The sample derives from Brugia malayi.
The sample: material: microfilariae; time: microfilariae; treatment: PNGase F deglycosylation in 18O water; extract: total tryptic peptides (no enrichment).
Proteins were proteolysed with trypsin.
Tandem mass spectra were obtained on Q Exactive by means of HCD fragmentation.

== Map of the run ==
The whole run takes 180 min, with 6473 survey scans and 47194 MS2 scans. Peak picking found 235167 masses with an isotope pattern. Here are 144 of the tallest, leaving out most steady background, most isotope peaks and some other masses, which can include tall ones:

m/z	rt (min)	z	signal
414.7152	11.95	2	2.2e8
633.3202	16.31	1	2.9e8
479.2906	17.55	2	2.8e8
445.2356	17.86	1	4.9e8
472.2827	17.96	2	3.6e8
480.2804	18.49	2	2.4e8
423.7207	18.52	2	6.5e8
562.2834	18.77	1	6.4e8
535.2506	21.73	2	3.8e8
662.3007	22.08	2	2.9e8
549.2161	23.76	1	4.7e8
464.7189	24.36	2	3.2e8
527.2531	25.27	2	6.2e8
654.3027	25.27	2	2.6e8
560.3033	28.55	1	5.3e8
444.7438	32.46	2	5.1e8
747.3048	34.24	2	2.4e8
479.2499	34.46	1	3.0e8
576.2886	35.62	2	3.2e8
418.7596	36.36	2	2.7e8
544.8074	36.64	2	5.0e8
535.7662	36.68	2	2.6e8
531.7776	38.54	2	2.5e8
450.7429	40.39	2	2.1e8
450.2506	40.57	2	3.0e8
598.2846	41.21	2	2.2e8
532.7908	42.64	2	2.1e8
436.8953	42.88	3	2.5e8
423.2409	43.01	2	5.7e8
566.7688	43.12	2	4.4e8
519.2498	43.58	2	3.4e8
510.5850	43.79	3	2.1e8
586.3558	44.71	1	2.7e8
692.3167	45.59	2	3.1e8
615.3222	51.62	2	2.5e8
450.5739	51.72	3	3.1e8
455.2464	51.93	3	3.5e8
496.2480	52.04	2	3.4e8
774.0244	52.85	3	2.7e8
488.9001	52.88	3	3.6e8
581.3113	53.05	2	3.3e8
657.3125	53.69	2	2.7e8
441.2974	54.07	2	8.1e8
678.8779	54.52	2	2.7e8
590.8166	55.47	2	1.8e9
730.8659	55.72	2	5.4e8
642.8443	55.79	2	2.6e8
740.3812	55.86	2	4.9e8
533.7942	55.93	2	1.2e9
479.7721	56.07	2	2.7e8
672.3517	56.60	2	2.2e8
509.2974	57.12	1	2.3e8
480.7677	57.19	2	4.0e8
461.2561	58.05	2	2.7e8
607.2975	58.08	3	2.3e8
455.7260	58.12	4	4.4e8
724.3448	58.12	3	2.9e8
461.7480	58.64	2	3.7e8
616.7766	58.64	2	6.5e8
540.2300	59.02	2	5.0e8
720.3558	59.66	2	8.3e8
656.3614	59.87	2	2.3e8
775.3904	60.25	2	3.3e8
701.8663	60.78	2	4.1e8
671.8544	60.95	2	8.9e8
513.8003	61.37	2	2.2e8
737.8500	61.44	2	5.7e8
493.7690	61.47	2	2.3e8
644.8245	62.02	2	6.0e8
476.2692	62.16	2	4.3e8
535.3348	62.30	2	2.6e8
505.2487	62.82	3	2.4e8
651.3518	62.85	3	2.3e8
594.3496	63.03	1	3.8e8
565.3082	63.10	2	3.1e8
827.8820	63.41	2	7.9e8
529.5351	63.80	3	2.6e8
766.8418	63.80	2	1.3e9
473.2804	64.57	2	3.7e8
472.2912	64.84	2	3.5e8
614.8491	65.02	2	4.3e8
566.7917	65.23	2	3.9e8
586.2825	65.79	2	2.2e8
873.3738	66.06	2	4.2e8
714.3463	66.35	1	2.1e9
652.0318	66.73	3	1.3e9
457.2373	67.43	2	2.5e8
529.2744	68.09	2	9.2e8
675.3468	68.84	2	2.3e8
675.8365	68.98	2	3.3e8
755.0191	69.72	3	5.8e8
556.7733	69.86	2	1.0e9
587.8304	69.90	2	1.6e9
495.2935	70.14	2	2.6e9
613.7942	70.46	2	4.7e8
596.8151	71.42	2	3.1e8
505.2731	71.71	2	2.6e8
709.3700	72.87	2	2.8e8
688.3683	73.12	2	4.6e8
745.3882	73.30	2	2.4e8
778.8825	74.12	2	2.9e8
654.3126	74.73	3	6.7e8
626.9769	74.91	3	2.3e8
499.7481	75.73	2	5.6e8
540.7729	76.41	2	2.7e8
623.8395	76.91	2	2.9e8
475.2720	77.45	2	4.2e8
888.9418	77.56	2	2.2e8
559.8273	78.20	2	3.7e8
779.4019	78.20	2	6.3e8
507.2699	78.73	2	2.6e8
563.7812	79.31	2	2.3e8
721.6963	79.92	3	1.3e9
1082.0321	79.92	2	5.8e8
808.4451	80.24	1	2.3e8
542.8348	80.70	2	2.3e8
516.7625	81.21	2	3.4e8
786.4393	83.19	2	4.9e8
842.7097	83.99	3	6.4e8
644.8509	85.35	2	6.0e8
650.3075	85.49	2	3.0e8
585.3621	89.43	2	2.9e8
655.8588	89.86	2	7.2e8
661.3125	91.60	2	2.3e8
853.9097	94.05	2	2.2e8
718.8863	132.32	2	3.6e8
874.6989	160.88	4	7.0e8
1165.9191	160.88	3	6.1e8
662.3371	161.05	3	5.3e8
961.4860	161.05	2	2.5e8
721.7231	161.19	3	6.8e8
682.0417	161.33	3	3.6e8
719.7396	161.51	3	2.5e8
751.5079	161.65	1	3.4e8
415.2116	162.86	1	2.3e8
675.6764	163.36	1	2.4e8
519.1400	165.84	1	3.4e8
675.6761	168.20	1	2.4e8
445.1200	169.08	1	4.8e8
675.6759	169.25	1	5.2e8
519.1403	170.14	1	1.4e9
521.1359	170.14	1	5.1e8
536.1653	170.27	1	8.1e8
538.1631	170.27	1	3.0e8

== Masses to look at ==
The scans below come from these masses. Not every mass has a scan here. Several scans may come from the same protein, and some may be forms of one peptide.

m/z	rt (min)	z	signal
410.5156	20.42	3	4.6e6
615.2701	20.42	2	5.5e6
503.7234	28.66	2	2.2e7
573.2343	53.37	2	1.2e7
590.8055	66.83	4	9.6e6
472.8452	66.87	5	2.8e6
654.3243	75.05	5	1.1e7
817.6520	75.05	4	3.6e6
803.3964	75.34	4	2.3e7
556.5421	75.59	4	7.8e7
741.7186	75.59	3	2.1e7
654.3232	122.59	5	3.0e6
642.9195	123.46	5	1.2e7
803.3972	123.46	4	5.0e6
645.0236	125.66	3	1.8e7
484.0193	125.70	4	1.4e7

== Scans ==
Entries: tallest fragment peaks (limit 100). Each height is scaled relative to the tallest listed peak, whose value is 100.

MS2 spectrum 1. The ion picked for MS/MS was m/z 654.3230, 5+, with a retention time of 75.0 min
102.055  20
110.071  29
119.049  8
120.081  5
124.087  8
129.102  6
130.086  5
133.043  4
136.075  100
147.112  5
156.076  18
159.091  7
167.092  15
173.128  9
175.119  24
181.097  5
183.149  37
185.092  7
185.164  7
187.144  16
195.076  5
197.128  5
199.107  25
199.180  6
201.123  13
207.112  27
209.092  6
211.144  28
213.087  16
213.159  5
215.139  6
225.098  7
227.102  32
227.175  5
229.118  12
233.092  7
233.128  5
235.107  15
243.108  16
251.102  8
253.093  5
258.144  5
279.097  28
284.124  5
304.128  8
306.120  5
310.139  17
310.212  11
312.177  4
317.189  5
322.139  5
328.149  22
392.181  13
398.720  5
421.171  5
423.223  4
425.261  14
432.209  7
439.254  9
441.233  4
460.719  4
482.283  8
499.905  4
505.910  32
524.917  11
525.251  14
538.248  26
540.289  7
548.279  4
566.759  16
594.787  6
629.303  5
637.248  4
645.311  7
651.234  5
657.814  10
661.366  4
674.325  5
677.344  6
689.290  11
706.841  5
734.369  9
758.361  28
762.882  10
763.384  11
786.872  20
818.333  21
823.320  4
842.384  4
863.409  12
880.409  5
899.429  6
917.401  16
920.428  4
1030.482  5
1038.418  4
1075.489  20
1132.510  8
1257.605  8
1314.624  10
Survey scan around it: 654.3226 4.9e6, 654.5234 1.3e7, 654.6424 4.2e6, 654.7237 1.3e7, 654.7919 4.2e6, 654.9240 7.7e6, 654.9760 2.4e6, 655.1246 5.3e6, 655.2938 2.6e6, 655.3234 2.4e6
Candidate peptides: {"YASIC[Carbamidomethyl]QQH[Carbamidomethyl]GLVPIVEPETLPDGEHDLHR": "55%"}
Source protein: Fructose-bisphosphate aldolase (bma-aldo-1, A0A0H5S7G0), if the peptide is right
Annotation:
m/z 102.055: immonium E
m/z 110.071: immonium H
m/z 133.043: immonium C(cam)
m/z 136.075: immonium Y
m/z 175.119: y1
m/z 207.112: a2
m/z 235.107: b2
m/z 304.128: b3-H2O
m/z 310.139: internal PET-H2O
m/z 310.212: internal LVP
m/z 312.177: y2
m/z 322.139: b3
m/z 328.149: internal PET
m/z 425.261: y3
m/z 432.209: y7^2
m/z 439.254: internal PIVE
m/z 441.233: internal PETL
m/z 505.910: y13^3
m/z 538.248: y9^2
m/z 540.289: y4
m/z 594.787: y10^2
m/z 645.311: y11^2
m/z 651.234: internal PDGEHD
m/z 657.814: b11^2
m/z 677.344: y5
m/z 758.361: y13^2
m/z 762.882: b13^2
m/z 763.384: b13^2 M+1
m/z 863.409: y7
m/z 1075.489: y9
m/z 1314.624: b11

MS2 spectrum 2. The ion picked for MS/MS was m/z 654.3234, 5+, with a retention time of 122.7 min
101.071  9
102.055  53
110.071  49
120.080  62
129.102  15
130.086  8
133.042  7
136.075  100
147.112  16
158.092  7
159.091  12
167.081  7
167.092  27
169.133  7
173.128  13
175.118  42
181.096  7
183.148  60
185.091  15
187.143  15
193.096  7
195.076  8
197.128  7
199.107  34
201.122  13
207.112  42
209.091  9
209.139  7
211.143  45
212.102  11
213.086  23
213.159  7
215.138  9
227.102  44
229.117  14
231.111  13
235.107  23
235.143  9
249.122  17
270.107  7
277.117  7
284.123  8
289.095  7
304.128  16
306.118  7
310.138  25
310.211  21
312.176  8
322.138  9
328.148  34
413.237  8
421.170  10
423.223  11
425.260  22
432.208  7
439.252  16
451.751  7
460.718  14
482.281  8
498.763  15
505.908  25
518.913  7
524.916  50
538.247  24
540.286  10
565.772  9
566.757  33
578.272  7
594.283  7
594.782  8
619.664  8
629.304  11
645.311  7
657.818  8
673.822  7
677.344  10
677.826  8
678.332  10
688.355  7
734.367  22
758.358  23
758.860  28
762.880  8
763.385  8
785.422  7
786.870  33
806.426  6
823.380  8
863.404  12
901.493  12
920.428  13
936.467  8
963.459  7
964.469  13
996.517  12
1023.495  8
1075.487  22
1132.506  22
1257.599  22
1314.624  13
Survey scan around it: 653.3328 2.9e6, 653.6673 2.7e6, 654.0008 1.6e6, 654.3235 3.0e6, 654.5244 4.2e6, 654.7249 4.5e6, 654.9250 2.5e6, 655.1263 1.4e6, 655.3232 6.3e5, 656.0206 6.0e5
Candidate peptides: {"YASIC[Carbamidomethyl]QQHGLVPIVEPETLPDGEH[Carbamidomethyl]DLHR": "65%", "YASIC[Carbamidomethyl]QQHGLVPIVEPETLPDGE[Carbamidomethyl]HDLHR": "10%"}
Source protein: Fructose-bisphosphate aldolase (bma-aldo-1, A0A0H5S7G0), if the peptide is right
Annotation (top candidate):
m/z 101.071: immonium Q
m/z 102.055: immonium E
m/z 110.071: immonium H
m/z 133.042: immonium C(cam)
m/z 136.075: immonium Y
m/z 158.092: y1-NH3
m/z 175.118: y1
m/z 207.112: a2
m/z 235.107: b2
m/z 270.107: internal PDG
m/z 304.128: b3-H2O
m/z 310.138: internal PET-H2O
m/z 310.211: internal LVP
m/z 312.176: y2
m/z 322.138: b3
m/z 328.148: internal PET
m/z 425.260: y3
m/z 432.208: y6^2
m/z 439.252: internal PIVE
m/z 460.718: y7^2
m/z 524.916: y13^3
m/z 540.286: y4
m/z 566.757: y9^2
m/z 629.304: b11^2
m/z 673.822: y11^2
m/z 677.826: b12^2
m/z 678.332: b12^2 M+1
m/z 734.367: y5
m/z 786.870: y13^2
m/z 863.404: y6
m/z 920.428: y7
m/z 1132.506: y9
m/z 1257.599: b11

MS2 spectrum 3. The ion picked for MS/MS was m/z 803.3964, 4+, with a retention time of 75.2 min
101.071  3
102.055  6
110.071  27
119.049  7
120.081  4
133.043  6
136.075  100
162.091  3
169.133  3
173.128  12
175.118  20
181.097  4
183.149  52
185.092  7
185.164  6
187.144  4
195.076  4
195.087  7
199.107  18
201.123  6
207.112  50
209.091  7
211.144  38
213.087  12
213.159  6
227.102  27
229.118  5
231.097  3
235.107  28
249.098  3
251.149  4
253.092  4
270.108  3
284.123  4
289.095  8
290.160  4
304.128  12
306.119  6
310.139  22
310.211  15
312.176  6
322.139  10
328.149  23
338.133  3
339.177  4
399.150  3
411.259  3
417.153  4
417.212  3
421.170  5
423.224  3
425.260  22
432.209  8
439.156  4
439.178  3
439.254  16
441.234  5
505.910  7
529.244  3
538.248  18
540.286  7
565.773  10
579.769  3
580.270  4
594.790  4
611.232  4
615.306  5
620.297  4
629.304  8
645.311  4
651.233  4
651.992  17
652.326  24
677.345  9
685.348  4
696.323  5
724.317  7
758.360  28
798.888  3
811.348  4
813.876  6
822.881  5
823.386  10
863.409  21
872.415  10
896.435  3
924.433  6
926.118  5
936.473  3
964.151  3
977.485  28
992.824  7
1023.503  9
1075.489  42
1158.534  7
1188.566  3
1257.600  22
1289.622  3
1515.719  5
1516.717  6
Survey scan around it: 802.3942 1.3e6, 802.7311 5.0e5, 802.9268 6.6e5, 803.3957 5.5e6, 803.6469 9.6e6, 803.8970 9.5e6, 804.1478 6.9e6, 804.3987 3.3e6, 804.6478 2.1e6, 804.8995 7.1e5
Candidate peptides: {"YASIC[Carbamidomethyl]QQHGLVPIVEPETLPDGEHDLHR": "99%"}
Source protein: Fructose-bisphosphate aldolase (bma-aldo-1, A0A0H5S7G0)
Annotation:
m/z 101.071: immonium Q
m/z 102.055: immonium E
m/z 110.071: immonium H
m/z 133.043: immonium C(cam)
m/z 136.075: immonium Y
m/z 173.128: internal SI-CO
m/z 175.118: y1
m/z 183.149: internal PI-CO
m/z 185.092: internal PD-CO
m/z 185.164: internal LV-CO
m/z 195.087: internal HG
m/z 199.107: internal EP-CO
m/z 201.123: internal SI
m/z 207.112: a2
m/z 209.091: internal EP-H2O
m/z 211.144: internal PI
m/z 213.087: internal PD
m/z 213.159: internal LV
m/z 227.102: internal EP
m/z 229.118: internal VE
m/z 231.097: internal ET
m/z 235.107: b2
m/z 251.149: internal LH
m/z 253.092: internal HD
m/z 270.108: internal PDG
m/z 289.095: internal C[Carbamidomethyl]Q
m/z 304.128: b3-H2O
m/z 310.139: internal PET-H2O
m/z 310.211: internal LVP
m/z 312.176: y2
m/z 322.139: b3
m/z 328.149: internal PET
m/z 339.177: y5^2
m/z 399.150: internal PDGE
m/z 417.153: internal C[Carbamidomethyl]QQ
m/z 417.212: b4-H2O
m/z 425.260: y3
m/z 432.209: y7^2
m/z 439.156: internal DGEH
m/z 439.254: internal PIVE
m/z 441.234: internal PETL
m/z 505.910: y13^3
m/z 529.244: y9-H2O^2
m/z 538.248: y9^2
m/z 540.286: y4
m/z 579.769: b10^2
m/z 580.270: b10^2 M+1
m/z 594.790: y10^2
m/z 620.297: b11-H2O^2
m/z 629.304: b11^2
m/z 645.311: y11^2
m/z 651.233: internal PDGEHD
m/z 651.992: y17^3
m/z 652.326: y17^3 M+1
m/z 677.345: y5
m/z 758.360: y13^2
m/z 798.888: precursor-H2O^4
m/z 813.876: y14-H2O^2
m/z 822.881: y14^2
m/z 823.386: y14^2 M+1
m/z 863.409: y7
m/z 872.415: y15^2
m/z 926.118: y24^3
m/z 977.485: y17^2
m/z 992.824: y26^3
m/z 1075.489: y9
m/z 1158.534: b10
m/z 1188.566: y10
m/z 1257.600: b11
m/z 1289.622: y11
m/z 1515.719: y13
m/z 1516.717: y13 M+1

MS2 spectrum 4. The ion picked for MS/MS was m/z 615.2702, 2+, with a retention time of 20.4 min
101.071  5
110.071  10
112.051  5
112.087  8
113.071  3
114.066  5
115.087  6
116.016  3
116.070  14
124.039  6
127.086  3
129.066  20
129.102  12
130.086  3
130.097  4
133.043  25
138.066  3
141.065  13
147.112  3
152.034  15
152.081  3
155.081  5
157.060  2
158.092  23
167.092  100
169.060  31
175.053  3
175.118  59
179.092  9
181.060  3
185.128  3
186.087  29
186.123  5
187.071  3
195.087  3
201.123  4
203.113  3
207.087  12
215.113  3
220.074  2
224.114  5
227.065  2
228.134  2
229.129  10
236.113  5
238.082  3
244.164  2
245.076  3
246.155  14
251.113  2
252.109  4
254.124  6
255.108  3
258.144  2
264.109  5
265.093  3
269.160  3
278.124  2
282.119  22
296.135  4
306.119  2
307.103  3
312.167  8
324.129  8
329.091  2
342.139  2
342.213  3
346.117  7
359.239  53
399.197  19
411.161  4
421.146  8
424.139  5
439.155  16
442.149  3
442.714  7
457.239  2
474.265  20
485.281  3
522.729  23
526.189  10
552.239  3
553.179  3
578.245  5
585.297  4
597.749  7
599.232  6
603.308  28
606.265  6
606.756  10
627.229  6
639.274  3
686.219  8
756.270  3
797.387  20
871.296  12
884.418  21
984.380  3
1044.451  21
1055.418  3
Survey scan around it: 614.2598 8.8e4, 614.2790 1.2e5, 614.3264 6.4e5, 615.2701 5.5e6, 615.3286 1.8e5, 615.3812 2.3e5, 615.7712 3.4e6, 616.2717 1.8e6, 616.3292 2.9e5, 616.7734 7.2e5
Candidate peptides: {"GQC[Carbamidomethyl]SH[Carbamidomethyl]EDIAR": "90%"}
Source protein: Fructose-bisphosphate aldolase (bma-aldo-1, A0A0H5S7G0)
Annotation:
m/z 101.071: immonium Q
m/z 110.071: immonium H
m/z 112.087: immonium R-NH3
m/z 133.043: immonium C(cam)
m/z 158.092: a2
m/z 169.060: b2-NH3
m/z 175.118: y1
m/z 185.128: internal IA
m/z 186.087: b2
m/z 227.065: internal ED-H2O
m/z 229.129: y2-NH3
m/z 245.076: internal ED
m/z 246.155: y2
m/z 254.124: internal SH[Carbamidomethyl]-CO
m/z 264.109: internal SH[Carbamidomethyl]-H2O
m/z 282.119: internal SH[Carbamidomethyl]
m/z 296.135: internal H[Carbamidomethyl]E-CO
m/z 306.119: internal H[Carbamidomethyl]E-H2O
m/z 324.129: internal H[Carbamidomethyl]E
m/z 329.091: b3-NH3
m/z 342.213: y3-NH3
m/z 346.117: b3
m/z 359.239: y3
m/z 399.197: y6^2
m/z 411.161: internal SH[Carbamidomethyl]E
m/z 421.146: internal H[Carbamidomethyl]ED-H2O
m/z 424.139: internal C[Carbamidomethyl]SH[Carbamidomethyl]-H2O
m/z 439.155: internal H[Carbamidomethyl]ED
m/z 442.149: internal C[Carbamidomethyl]SH[Carbamidomethyl]
m/z 442.714: y7^2
m/z 457.239: y4-NH3
m/z 474.265: y4
m/z 522.729: y8^2
m/z 526.189: internal SH[Carbamidomethyl]ED
m/z 552.239: internal H[Carbamidomethyl]EDI
m/z 578.245: y9-NH3^2
m/z 585.297: y5-H2O
m/z 599.232: a5
m/z 603.308: y5
m/z 606.265: precursor-H2O^2
m/z 606.756: precursor-NH3^2
m/z 627.229: b5
m/z 756.270: b6
m/z 797.387: y6
m/z 871.296: b7
m/z 884.418: y7
m/z 984.380: b8
m/z 1044.451: y8
m/z 1055.418: b9

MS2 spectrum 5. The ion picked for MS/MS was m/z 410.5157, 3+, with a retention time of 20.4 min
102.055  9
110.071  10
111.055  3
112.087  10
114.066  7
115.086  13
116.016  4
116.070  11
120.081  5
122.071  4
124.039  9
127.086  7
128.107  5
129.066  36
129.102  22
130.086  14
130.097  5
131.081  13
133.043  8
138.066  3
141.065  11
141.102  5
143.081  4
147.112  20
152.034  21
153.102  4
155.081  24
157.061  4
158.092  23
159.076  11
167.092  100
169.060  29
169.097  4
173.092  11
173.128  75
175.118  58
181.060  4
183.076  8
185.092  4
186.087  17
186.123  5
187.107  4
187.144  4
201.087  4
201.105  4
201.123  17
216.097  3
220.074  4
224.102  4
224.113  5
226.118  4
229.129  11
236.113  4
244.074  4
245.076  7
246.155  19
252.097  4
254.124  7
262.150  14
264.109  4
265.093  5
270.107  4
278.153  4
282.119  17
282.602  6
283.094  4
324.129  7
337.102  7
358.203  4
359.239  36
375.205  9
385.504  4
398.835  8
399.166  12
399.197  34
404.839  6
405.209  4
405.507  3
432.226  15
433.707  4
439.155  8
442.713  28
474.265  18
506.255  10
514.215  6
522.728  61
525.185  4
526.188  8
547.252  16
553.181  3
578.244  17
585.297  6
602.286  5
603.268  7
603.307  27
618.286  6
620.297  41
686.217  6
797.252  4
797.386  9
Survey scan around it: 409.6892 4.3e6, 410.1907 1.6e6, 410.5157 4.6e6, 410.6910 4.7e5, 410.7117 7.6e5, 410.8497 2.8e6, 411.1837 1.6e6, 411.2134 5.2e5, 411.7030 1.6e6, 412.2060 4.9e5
The same neutral mass as scan 4, at another charge and at about the same time. Recurring here: scan 4's y2, y3, y4, y5, y6, y6^2, y7^2 and y8^2.
Candidate peptides: {"GQC[Carbamidomethyl]SH[Carbamidomethyl]EDIAR": "75%"}
Source protein: Fructose-bisphosphate aldolase (bma-aldo-1, A0A0H5S7G0), if the peptide is right
Annotation:
m/z 102.055: immonium E
m/z 110.071: immonium H
m/z 112.087: immonium R-NH3
m/z 133.043: immonium C(cam)
m/z 158.092: a2
m/z 169.060: b2-NH3
m/z 175.118: y1
m/z 186.087: b2
m/z 229.129: y2-NH3
m/z 246.155: y2
m/z 359.239: y3
m/z 399.197: y6^2
m/z 404.839: precursor-NH3^3
m/z 433.707: y7-H2O^2
m/z 439.155: internal H[Carbamidomethyl]ED
m/z 442.713: y7^2
m/z 474.265: y4
m/z 514.215: y8-NH3^2
m/z 522.728: y8^2
m/z 526.188: internal SH[Carbamidomethyl]ED
m/z 578.244: y9-NH3^2
m/z 585.297: y5-H2O
m/z 603.307: y5
m/z 797.386: y6

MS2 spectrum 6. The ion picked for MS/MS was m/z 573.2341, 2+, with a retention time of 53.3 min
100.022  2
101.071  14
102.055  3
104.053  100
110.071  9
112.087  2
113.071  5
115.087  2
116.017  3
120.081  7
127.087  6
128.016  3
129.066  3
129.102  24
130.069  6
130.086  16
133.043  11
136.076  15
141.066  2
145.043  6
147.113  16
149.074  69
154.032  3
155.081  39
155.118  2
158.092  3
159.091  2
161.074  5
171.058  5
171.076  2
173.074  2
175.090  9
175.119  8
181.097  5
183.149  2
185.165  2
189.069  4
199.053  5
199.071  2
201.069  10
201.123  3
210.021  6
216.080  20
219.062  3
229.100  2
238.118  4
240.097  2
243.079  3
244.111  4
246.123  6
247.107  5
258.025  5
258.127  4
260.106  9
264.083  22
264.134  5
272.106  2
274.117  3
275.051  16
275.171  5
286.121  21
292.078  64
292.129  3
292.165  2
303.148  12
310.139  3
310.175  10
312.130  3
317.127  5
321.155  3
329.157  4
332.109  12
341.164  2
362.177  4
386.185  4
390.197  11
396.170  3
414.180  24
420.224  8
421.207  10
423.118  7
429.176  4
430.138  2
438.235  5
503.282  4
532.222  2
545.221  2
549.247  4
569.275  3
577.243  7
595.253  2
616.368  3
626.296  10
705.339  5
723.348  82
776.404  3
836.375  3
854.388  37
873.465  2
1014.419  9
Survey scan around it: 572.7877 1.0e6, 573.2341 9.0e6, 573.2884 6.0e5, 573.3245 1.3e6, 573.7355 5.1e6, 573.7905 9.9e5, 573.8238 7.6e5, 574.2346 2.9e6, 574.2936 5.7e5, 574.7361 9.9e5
Candidate peptides: {"MC[Carbamidomethyl]MPGMQYK": "99%"}
Source protein: Fructose-bisphosphate aldolase (bma-aldo-1, A0A0H5S7G0)
Annotation:
m/z 101.071: immonium Q
m/z 104.053: immonium M
m/z 127.087: internal PG-CO
m/z 129.102: y1-H2O
m/z 130.086: y1-NH3
m/z 133.043: immonium C(cam)
m/z 136.076: immonium Y
m/z 147.113: y1
m/z 155.081: internal PG
m/z 161.074: internal GM-CO
m/z 189.069: internal GM
m/z 229.100: internal MP
m/z 260.106: internal MQ
m/z 264.083: a2
m/z 264.134: internal QY-CO
m/z 286.121: internal MPG
m/z 292.078: b2
m/z 292.129: internal QY
m/z 292.165: y2-H2O
m/z 310.175: y2
m/z 317.127: internal GMQ
m/z 362.177: y6^2
m/z 414.180: internal PGMQ
m/z 420.224: y3-H2O
m/z 421.207: y3-NH3
m/z 423.118: b3
m/z 438.235: y3
m/z 569.275: y4
m/z 577.243: internal PGMQY
m/z 626.296: y5
m/z 723.348: y6
m/z 854.388: y7
m/z 1014.419: y8

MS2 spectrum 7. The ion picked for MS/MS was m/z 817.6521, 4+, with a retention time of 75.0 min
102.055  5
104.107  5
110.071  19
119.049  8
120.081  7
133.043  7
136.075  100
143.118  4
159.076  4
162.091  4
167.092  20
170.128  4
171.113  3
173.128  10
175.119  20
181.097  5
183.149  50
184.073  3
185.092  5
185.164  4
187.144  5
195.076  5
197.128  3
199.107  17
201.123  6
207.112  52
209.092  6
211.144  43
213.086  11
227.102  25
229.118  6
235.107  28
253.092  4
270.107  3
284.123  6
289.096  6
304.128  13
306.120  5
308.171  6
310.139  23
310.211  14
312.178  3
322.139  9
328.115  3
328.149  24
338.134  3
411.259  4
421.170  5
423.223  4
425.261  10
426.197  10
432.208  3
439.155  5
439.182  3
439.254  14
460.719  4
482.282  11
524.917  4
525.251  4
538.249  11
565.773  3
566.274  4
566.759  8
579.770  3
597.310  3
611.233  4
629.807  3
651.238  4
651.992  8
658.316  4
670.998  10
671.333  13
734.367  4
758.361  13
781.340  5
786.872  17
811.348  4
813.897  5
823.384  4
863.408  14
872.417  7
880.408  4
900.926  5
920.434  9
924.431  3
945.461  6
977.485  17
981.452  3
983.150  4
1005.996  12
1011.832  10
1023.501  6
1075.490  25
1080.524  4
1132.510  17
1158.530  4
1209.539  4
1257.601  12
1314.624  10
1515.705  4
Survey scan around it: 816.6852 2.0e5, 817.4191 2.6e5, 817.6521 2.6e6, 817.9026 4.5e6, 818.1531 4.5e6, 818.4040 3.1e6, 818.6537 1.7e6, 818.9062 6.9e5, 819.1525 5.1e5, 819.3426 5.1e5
Candidate peptides: {"YASIC[Carbamidomethyl]QQHGLVPIVEPETLPDGEHDLH[Carbamidomethyl]R": "20%", "YASIC[Carbamidomethyl]QQHGLVPIVEPETLPDGEH[Carbamidomethyl]DLHR": "10%", "YASIC[Carbamidomethyl]QQHGLVPIVEPETLPDGEHD[Carbamidomethyl]LHR": "10%"}
Source protein: Fructose-bisphosphate aldolase (bma-aldo-1, A0A0H5S7G0), if the peptide is right
Annotation (top candidate):
m/z 102.055: immonium E
m/z 110.071: immonium H
m/z 133.043: immonium C(cam)
m/z 136.075: immonium Y
m/z 175.119: y1
m/z 207.112: a2
m/z 235.107: b2
m/z 270.107: internal PDG
m/z 304.128: b3-H2O
m/z 308.171: internal HGL
m/z 310.139: internal PET-H2O
m/z 310.211: internal LVP
m/z 322.139: b3
m/z 328.149: internal PET
m/z 432.208: y6^2
m/z 439.155: internal DGEH
m/z 439.254: internal PIVE
m/z 460.719: y7^2
m/z 482.282: y3
m/z 524.917: y13^3
m/z 525.251: y13^3 M+1
m/z 566.759: y9^2
m/z 579.770: b10^2
m/z 597.310: y4
m/z 651.238: internal PDGEHD
m/z 670.998: y17^3
m/z 671.333: y17^3 M+1
m/z 734.367: y5
m/z 786.872: y13^2
m/z 863.408: y6
m/z 900.926: y15^2
m/z 920.434: y7
m/z 1005.996: y17^2
m/z 1011.832: y26^3
m/z 1132.510: y9
m/z 1158.530: b10
m/z 1257.601: b11

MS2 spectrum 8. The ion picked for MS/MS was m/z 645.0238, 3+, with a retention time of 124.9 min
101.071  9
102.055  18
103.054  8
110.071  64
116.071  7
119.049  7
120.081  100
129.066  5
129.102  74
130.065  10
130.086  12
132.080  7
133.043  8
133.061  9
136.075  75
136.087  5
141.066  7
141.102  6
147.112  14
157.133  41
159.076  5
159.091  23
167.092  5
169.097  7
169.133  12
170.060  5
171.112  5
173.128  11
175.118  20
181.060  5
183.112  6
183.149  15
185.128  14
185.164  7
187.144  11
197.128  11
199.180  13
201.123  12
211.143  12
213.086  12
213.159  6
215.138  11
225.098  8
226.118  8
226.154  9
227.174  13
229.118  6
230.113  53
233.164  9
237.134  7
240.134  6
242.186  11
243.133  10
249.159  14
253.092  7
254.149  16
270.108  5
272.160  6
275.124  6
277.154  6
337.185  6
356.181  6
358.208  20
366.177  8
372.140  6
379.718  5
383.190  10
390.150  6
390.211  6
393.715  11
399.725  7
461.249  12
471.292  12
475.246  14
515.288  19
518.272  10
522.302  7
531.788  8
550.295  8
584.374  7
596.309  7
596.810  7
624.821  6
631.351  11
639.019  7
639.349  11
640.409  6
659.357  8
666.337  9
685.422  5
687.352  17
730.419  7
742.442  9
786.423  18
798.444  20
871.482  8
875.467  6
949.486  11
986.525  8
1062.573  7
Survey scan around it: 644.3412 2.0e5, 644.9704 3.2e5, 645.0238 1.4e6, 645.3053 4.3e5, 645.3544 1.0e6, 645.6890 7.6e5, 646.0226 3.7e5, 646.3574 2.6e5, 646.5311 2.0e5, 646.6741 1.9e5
Candidate peptides: {"ALIDHHVYLEGTLLKPN": "99%"}
Source protein: Fructose-bisphosphate aldolase (bma-aldo-1, A0A0H5S7G0)
Annotation:
m/z 102.055: immonium E
m/z 110.071: immonium H
m/z 133.061: y1
m/z 136.075: immonium Y
m/z 157.133: a2
m/z 185.128: b2
m/z 213.086: y2-NH3
m/z 230.113: y2
m/z 254.149: internal GTL-H2O
m/z 272.160: internal GTL
m/z 358.208: y3
m/z 366.177: internal IDH
m/z 390.150: internal DHH
m/z 393.715: b7^2
m/z 471.292: y4
m/z 475.246: b8^2
m/z 522.302: a5
m/z 531.788: b9^2
m/z 550.295: b5
m/z 584.374: y5
m/z 596.309: b10^2
m/z 596.810: b10^2 M+1
m/z 624.821: b11^2
m/z 639.019: precursor-H2O^3
m/z 639.349: precursor-NH3^3
m/z 659.357: a6
m/z 666.337: b12-H2O^2
m/z 685.422: y6
m/z 687.352: b6
m/z 742.442: y7
m/z 786.423: b7
m/z 871.482: y8
m/z 949.486: b8
m/z 1062.573: b9

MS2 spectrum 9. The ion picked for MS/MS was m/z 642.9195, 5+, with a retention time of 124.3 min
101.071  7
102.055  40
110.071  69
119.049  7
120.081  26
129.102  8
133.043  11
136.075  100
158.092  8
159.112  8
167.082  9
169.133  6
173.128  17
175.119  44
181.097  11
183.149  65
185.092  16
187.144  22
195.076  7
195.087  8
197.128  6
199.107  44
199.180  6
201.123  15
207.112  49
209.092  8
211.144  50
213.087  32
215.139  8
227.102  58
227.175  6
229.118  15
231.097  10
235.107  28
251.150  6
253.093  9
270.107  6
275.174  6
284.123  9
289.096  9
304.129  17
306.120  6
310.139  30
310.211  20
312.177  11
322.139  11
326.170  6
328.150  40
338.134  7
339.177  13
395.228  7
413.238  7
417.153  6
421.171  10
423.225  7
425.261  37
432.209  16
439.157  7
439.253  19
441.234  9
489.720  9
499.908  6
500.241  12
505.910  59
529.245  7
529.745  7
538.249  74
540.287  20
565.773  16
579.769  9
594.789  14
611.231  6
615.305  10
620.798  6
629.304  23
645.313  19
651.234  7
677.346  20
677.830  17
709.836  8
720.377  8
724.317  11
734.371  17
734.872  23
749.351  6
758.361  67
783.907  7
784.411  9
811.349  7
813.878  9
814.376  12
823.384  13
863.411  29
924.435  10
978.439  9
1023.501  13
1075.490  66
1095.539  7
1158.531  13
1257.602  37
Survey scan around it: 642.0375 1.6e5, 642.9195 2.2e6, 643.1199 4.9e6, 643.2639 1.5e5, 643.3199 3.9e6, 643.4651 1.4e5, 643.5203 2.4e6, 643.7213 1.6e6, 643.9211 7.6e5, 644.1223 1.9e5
Same neutral mass as scan 3, at another charge, but 49 min later. Recurring here: that scan's y7, y7^2, y9, y9^2, y10^2, y11^2, y13^2 and y13^3.
Candidate peptides: {"YASIC[Carbamidomethyl]QQHGLVPIVEPETLPDGEHDLHR": "99%"}
Source protein: Fructose-bisphosphate aldolase (bma-aldo-1, A0A0H5S7G0)
Annotation:
m/z 101.071: immonium Q
m/z 102.055: immonium E
m/z 110.071: immonium H
m/z 133.043: immonium C(cam)
m/z 136.075: immonium Y
m/z 158.092: y1-NH3
m/z 169.133: internal VP-CO
m/z 173.128: internal SI-CO
m/z 175.119: y1
m/z 183.149: internal PI-CO
m/z 185.092: internal PD-CO
m/z 187.144: internal TL-CO
m/z 195.087: internal HG
m/z 197.128: internal VP
m/z 199.107: internal EP-CO
m/z 201.123: internal SI
m/z 207.112: a2
m/z 209.092: internal EP-H2O
m/z 211.144: internal PI
m/z 213.087: internal PD
m/z 215.139: internal TL
m/z 227.102: internal EP
m/z 229.118: internal VE
m/z 231.097: internal ET
m/z 235.107: b2
m/z 251.150: internal LH
m/z 253.093: internal HD
m/z 270.107: internal PDG
m/z 289.096: internal C[Carbamidomethyl]Q
m/z 304.129: b3-H2O
m/z 310.139: internal PET-H2O
m/z 310.211: internal LVP
m/z 312.177: y2
m/z 322.139: b3
m/z 326.170: internal VEP
m/z 328.150: internal PET
m/z 339.177: y5^2
m/z 417.153: internal C[Carbamidomethyl]QQ
m/z 425.261: y3
m/z 432.209: y7^2
m/z 439.157: internal DGEH
m/z 439.253: internal PIVE
m/z 441.234: internal PETL
m/z 489.720: y8^2
m/z 505.910: y13^3
m/z 529.245: y9-H2O^2
m/z 529.745: y9-H2O^2 M+1
m/z 538.249: y9^2
m/z 540.287: y4
m/z 579.769: b10^2
m/z 594.789: y10^2
m/z 629.304: b11^2
m/z 645.313: y11^2
m/z 651.234: internal PDGEHD
m/z 677.346: y5
m/z 677.830: b12^2
m/z 709.836: y12^2
m/z 734.371: b13^2
m/z 734.872: b13^2 M+1
m/z 749.351: y13-H2O^2
m/z 758.361: y13^2
m/z 783.907: b14^2
m/z 784.411: b14^2 M+1
m/z 813.878: y14-H2O^2
m/z 814.376: y14-NH3^2
m/z 863.411: y7
m/z 978.439: y8
m/z 1075.490: y9
m/z 1158.531: b10
m/z 1257.602: b11

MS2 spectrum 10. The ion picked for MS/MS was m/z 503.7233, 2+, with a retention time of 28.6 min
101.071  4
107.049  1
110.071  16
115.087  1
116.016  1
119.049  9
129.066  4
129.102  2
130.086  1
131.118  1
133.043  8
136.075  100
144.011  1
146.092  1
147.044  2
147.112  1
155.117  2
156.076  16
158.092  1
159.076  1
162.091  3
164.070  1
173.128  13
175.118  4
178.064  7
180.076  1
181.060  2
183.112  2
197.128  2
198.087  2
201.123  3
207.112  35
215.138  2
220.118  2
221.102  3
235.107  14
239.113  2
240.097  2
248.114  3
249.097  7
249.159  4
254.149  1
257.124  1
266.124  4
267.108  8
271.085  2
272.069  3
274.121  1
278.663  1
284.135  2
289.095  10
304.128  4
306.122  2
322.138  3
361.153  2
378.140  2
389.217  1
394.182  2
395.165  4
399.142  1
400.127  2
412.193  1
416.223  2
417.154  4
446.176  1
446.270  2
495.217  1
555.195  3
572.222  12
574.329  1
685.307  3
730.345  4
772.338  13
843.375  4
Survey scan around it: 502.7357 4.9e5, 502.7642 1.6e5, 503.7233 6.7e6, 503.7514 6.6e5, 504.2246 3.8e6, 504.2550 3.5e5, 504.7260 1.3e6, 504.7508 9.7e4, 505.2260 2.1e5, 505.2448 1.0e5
Candidate peptides: {"YASIC[Carbamidomethyl]QQH": "99%"}
Source protein: Fructose-bisphosphate aldolase (bma-aldo-1, A0A0H5S7G0)
Annotation:
m/z 101.071: immonium Q
m/z 110.071: immonium H
m/z 133.043: immonium C(cam)
m/z 136.075: immonium Y
m/z 156.076: y1
m/z 159.076: internal AS
m/z 173.128: internal SI-CO
m/z 183.112: internal SI-H2O
m/z 201.123: internal SI
m/z 207.112: a2
m/z 235.107: b2
m/z 257.124: internal QQ
m/z 266.124: y2-H2O
m/z 267.108: y2-NH3
m/z 274.121: internal IC[Carbamidomethyl]
m/z 284.135: y2
m/z 289.095: internal C[Carbamidomethyl]Q
m/z 304.128: b3-H2O
m/z 322.138: b3
m/z 361.153: internal SIC[Carbamidomethyl]
m/z 394.182: y3-H2O
m/z 395.165: y3-NH3
m/z 412.193: y3
m/z 417.154: internal C[Carbamidomethyl]QQ
m/z 555.195: y4-NH3
m/z 572.222: y4
m/z 685.307: y5
m/z 772.338: y6
m/z 843.375: y7

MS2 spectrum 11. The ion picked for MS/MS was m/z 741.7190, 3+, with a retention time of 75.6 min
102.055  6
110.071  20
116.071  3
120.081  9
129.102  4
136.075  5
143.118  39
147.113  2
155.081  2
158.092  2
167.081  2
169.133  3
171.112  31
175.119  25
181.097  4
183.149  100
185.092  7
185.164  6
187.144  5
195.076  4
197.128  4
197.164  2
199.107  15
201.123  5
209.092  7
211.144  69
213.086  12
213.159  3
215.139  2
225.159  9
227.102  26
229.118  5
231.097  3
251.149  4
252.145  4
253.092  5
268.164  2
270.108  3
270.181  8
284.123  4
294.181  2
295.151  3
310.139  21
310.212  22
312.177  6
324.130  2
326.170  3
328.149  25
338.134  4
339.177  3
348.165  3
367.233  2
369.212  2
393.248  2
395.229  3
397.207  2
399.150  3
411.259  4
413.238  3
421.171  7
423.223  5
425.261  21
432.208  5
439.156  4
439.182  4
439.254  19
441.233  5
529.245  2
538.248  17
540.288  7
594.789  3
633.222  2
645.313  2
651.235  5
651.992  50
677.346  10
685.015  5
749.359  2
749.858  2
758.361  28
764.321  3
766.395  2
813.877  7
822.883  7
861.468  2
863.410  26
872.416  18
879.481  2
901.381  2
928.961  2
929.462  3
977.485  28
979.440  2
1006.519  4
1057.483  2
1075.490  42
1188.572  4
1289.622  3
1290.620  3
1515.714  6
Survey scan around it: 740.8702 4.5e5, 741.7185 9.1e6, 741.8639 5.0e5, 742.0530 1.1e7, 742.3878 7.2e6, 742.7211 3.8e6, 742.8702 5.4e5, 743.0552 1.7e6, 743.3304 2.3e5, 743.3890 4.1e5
Relative to scan 3, the neutral mass is about 987.42 Da lighter. Recurring here: that scan's y11, y11^2, y13, y13^2, y14^2, y15^2, y17^2 and y17^3. Shifted by that mass: scan 3's b10 to 171.112 (b2 here), b11 to 270.181 (b3 here).
Candidate peptides: {"GLVPIVEPETLPDGEHDLHR": "99%"}
Source protein: Fructose-bisphosphate aldolase (bma-aldo-1, A0A0H5S7G0)
Annotation:
m/z 102.055: immonium E
m/z 110.071: immonium H
m/z 143.118: a2
m/z 158.092: y1-NH3
m/z 171.112: b2
m/z 175.119: y1
m/z 270.108: internal PDG
m/z 270.181: b3
m/z 295.151: y2-NH3
m/z 310.139: internal PET-H2O
m/z 310.212: internal LVP
m/z 312.177: y2
m/z 324.130: internal GEH
m/z 326.170: internal VEP
m/z 328.149: internal PET
m/z 339.177: y5^2
m/z 367.233: b4
m/z 399.150: internal PDGE
m/z 425.261: y3
m/z 432.208: y7^2
m/z 439.156: internal DGEH
m/z 439.254: internal PIVE
m/z 441.233: internal PETL
m/z 529.245: y9-H2O^2
m/z 538.248: y9^2
m/z 540.288: y4
m/z 594.789: y10^2
m/z 645.313: y11^2
m/z 651.235: internal PDGEHD
m/z 651.992: y17^3
m/z 677.346: y5
m/z 685.015: y18^3
m/z 749.359: y13-H2O^2
m/z 749.858: y13-H2O^2 M+1
m/z 758.361: y13^2
m/z 813.877: y14-H2O^2
m/z 822.883: y14^2
m/z 863.410: y7
m/z 872.416: y15^2
m/z 928.961: y16^2
m/z 929.462: y16^2 M+1
m/z 977.485: y17^2
m/z 1057.483: y9-H2O
m/z 1075.490: y9
m/z 1188.572: y10
m/z 1289.622: y11
m/z 1290.620: y11 M+1
m/z 1515.714: y13

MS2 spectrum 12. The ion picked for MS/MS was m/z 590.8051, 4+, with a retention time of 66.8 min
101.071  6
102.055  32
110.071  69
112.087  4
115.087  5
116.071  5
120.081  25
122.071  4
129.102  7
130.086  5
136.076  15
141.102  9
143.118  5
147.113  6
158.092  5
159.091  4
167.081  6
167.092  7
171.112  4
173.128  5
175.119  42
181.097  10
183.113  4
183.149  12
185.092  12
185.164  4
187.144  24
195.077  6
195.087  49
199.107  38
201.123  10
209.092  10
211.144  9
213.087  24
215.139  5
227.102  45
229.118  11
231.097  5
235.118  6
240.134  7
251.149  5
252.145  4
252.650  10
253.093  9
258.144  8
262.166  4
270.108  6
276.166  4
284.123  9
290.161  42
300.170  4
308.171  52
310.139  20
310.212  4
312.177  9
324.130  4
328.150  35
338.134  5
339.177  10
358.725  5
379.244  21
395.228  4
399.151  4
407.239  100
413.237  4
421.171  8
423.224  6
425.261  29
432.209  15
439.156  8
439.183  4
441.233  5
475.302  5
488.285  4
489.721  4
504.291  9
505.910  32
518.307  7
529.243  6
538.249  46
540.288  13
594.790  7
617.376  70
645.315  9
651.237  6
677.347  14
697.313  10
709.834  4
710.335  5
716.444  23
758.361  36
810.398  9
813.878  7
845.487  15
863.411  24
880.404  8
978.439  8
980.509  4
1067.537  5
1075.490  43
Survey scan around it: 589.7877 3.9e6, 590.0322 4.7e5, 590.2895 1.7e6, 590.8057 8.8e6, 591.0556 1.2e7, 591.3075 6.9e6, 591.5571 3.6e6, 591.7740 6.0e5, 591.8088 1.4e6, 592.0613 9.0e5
Against scan 11, the neutral mass is about 137.06 Da heavier. Recurring here: scan 11's y5^2, y7, y7^2, y9, y9^2, y10^2, y11^2 and y13^2. Moved by the same mass: scan 11's b2 to 308.171 (b3 here), b3 to 407.239 (b4 here), b4 to 504.291 (b5 here).
Candidate peptides: {"HGLVPIVEPETLPDGEHDLHR": "99%"}
Source protein: Fructose-bisphosphate aldolase (bma-aldo-1, A0A0H5S7G0)
Annotation:
m/z 102.055: immonium E
m/z 110.071: immonium H
m/z 112.087: immonium R-NH3
m/z 143.118: internal GL-CO
m/z 158.092: y1-NH3
m/z 167.092: a2
m/z 171.112: internal GL
m/z 175.119: y1
m/z 183.149: internal PI-CO
m/z 185.092: internal PD-CO
m/z 187.144: internal TL-CO
m/z 195.087: b2
m/z 199.107: internal EP-CO
m/z 201.123: internal VE-CO
m/z 209.092: internal EP-H2O
m/z 211.144: internal PI
m/z 213.087: internal PD
m/z 215.139: internal TL
m/z 227.102: internal EP
m/z 229.118: internal VE
m/z 231.097: internal ET
m/z 251.149: internal LH
m/z 252.650: b5^2
m/z 253.093: internal HD
m/z 270.108: internal PDG
m/z 290.161: b3-H2O
m/z 308.171: b3
m/z 310.139: internal PET-H2O
m/z 310.212: internal LVP
m/z 312.177: y2
m/z 324.130: internal GEH
m/z 328.150: internal PET
m/z 339.177: y5^2
m/z 358.725: b7^2
m/z 379.244: a4
m/z 399.151: internal PDGE
m/z 407.239: b4
m/z 425.261: y3
m/z 432.209: y7^2
m/z 439.156: internal DGEH
m/z 441.233: internal PETL
m/z 489.721: y8^2
m/z 504.291: b5
m/z 505.910: y13^3
m/z 529.243: y9-H2O^2
m/z 538.249: y9^2
m/z 540.288: y4
m/z 594.790: y10^2
m/z 617.376: b6
m/z 645.315: y11^2
m/z 651.237: internal PDGEHD
m/z 677.347: y5
m/z 709.834: y12^2
m/z 710.335: y12^2 M+1
m/z 716.444: b7
m/z 758.361: y13^2
m/z 813.878: y14-H2O^2
m/z 845.487: b8
m/z 863.411: y7
m/z 978.439: y8
m/z 1075.490: y9

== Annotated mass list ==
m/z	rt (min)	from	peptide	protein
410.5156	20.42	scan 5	GQC[Carbamidomethyl]SH[Carbamidomethyl]EDIAR (uncertain)	bma-aldo-1, if the peptide is right
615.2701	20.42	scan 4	GQC[Carbamidomethyl]SH[Carbamidomethyl]EDIAR	bma-aldo-1
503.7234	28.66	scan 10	YASIC[Carbamidomethyl]QQH	bma-aldo-1
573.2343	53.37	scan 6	MC[Carbamidomethyl]MPGMQYK	bma-aldo-1
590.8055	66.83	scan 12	HGLVPIVEPETLPDGEHDLHR	bma-aldo-1
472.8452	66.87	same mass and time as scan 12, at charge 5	HGLVPIVEPETLPDGEHDLHR	bma-aldo-1
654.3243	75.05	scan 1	YASIC[Carbamidomethyl]QQH[Carbamidomethyl]GLVPIVEPETLPDGEHDLHR (uncertain)	bma-aldo-1, if the peptide is right
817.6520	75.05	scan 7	YASIC[Carbamidomethyl]QQHGLVPIVEPETLPDGEHDLH[Carbamidomethyl]R (only a guess)	bma-aldo-1, if the peptide is right
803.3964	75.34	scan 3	YASIC[Carbamidomethyl]QQHGLVPIVEPETLPDGEHDLHR	bma-aldo-1
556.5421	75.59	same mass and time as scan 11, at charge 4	GLVPIVEPETLPDGEHDLHR	bma-aldo-1
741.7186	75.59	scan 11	GLVPIVEPETLPDGEHDLHR	bma-aldo-1
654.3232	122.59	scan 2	YASIC[Carbamidomethyl]QQHGLVPIVEPETLPDGEH[Carbamidomethyl]DLHR (uncertain)	bma-aldo-1, if the peptide is right
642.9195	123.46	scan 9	YASIC[Carbamidomethyl]QQHGLVPIVEPETLPDGEHDLHR	bma-aldo-1
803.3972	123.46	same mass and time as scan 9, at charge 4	YASIC[Carbamidomethyl]QQHGLVPIVEPETLPDGEHDLHR	bma-aldo-1
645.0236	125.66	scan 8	ALIDHHVYLEGTLLKPN	bma-aldo-1
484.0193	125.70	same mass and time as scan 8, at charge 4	ALIDHHVYLEGTLLKPN	bma-aldo-1

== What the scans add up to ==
- Scans 3, 4, 6, 8, 9, 10, 11 and 12: 7 peptides of Fructose-bisphosphate aldolase (bma-aldo-1, A0A0H5S7G0). These scans cover residues 174-201 and 216-251 of its 363 residues. Scans 1, 2, 5 and 7 may belong here too.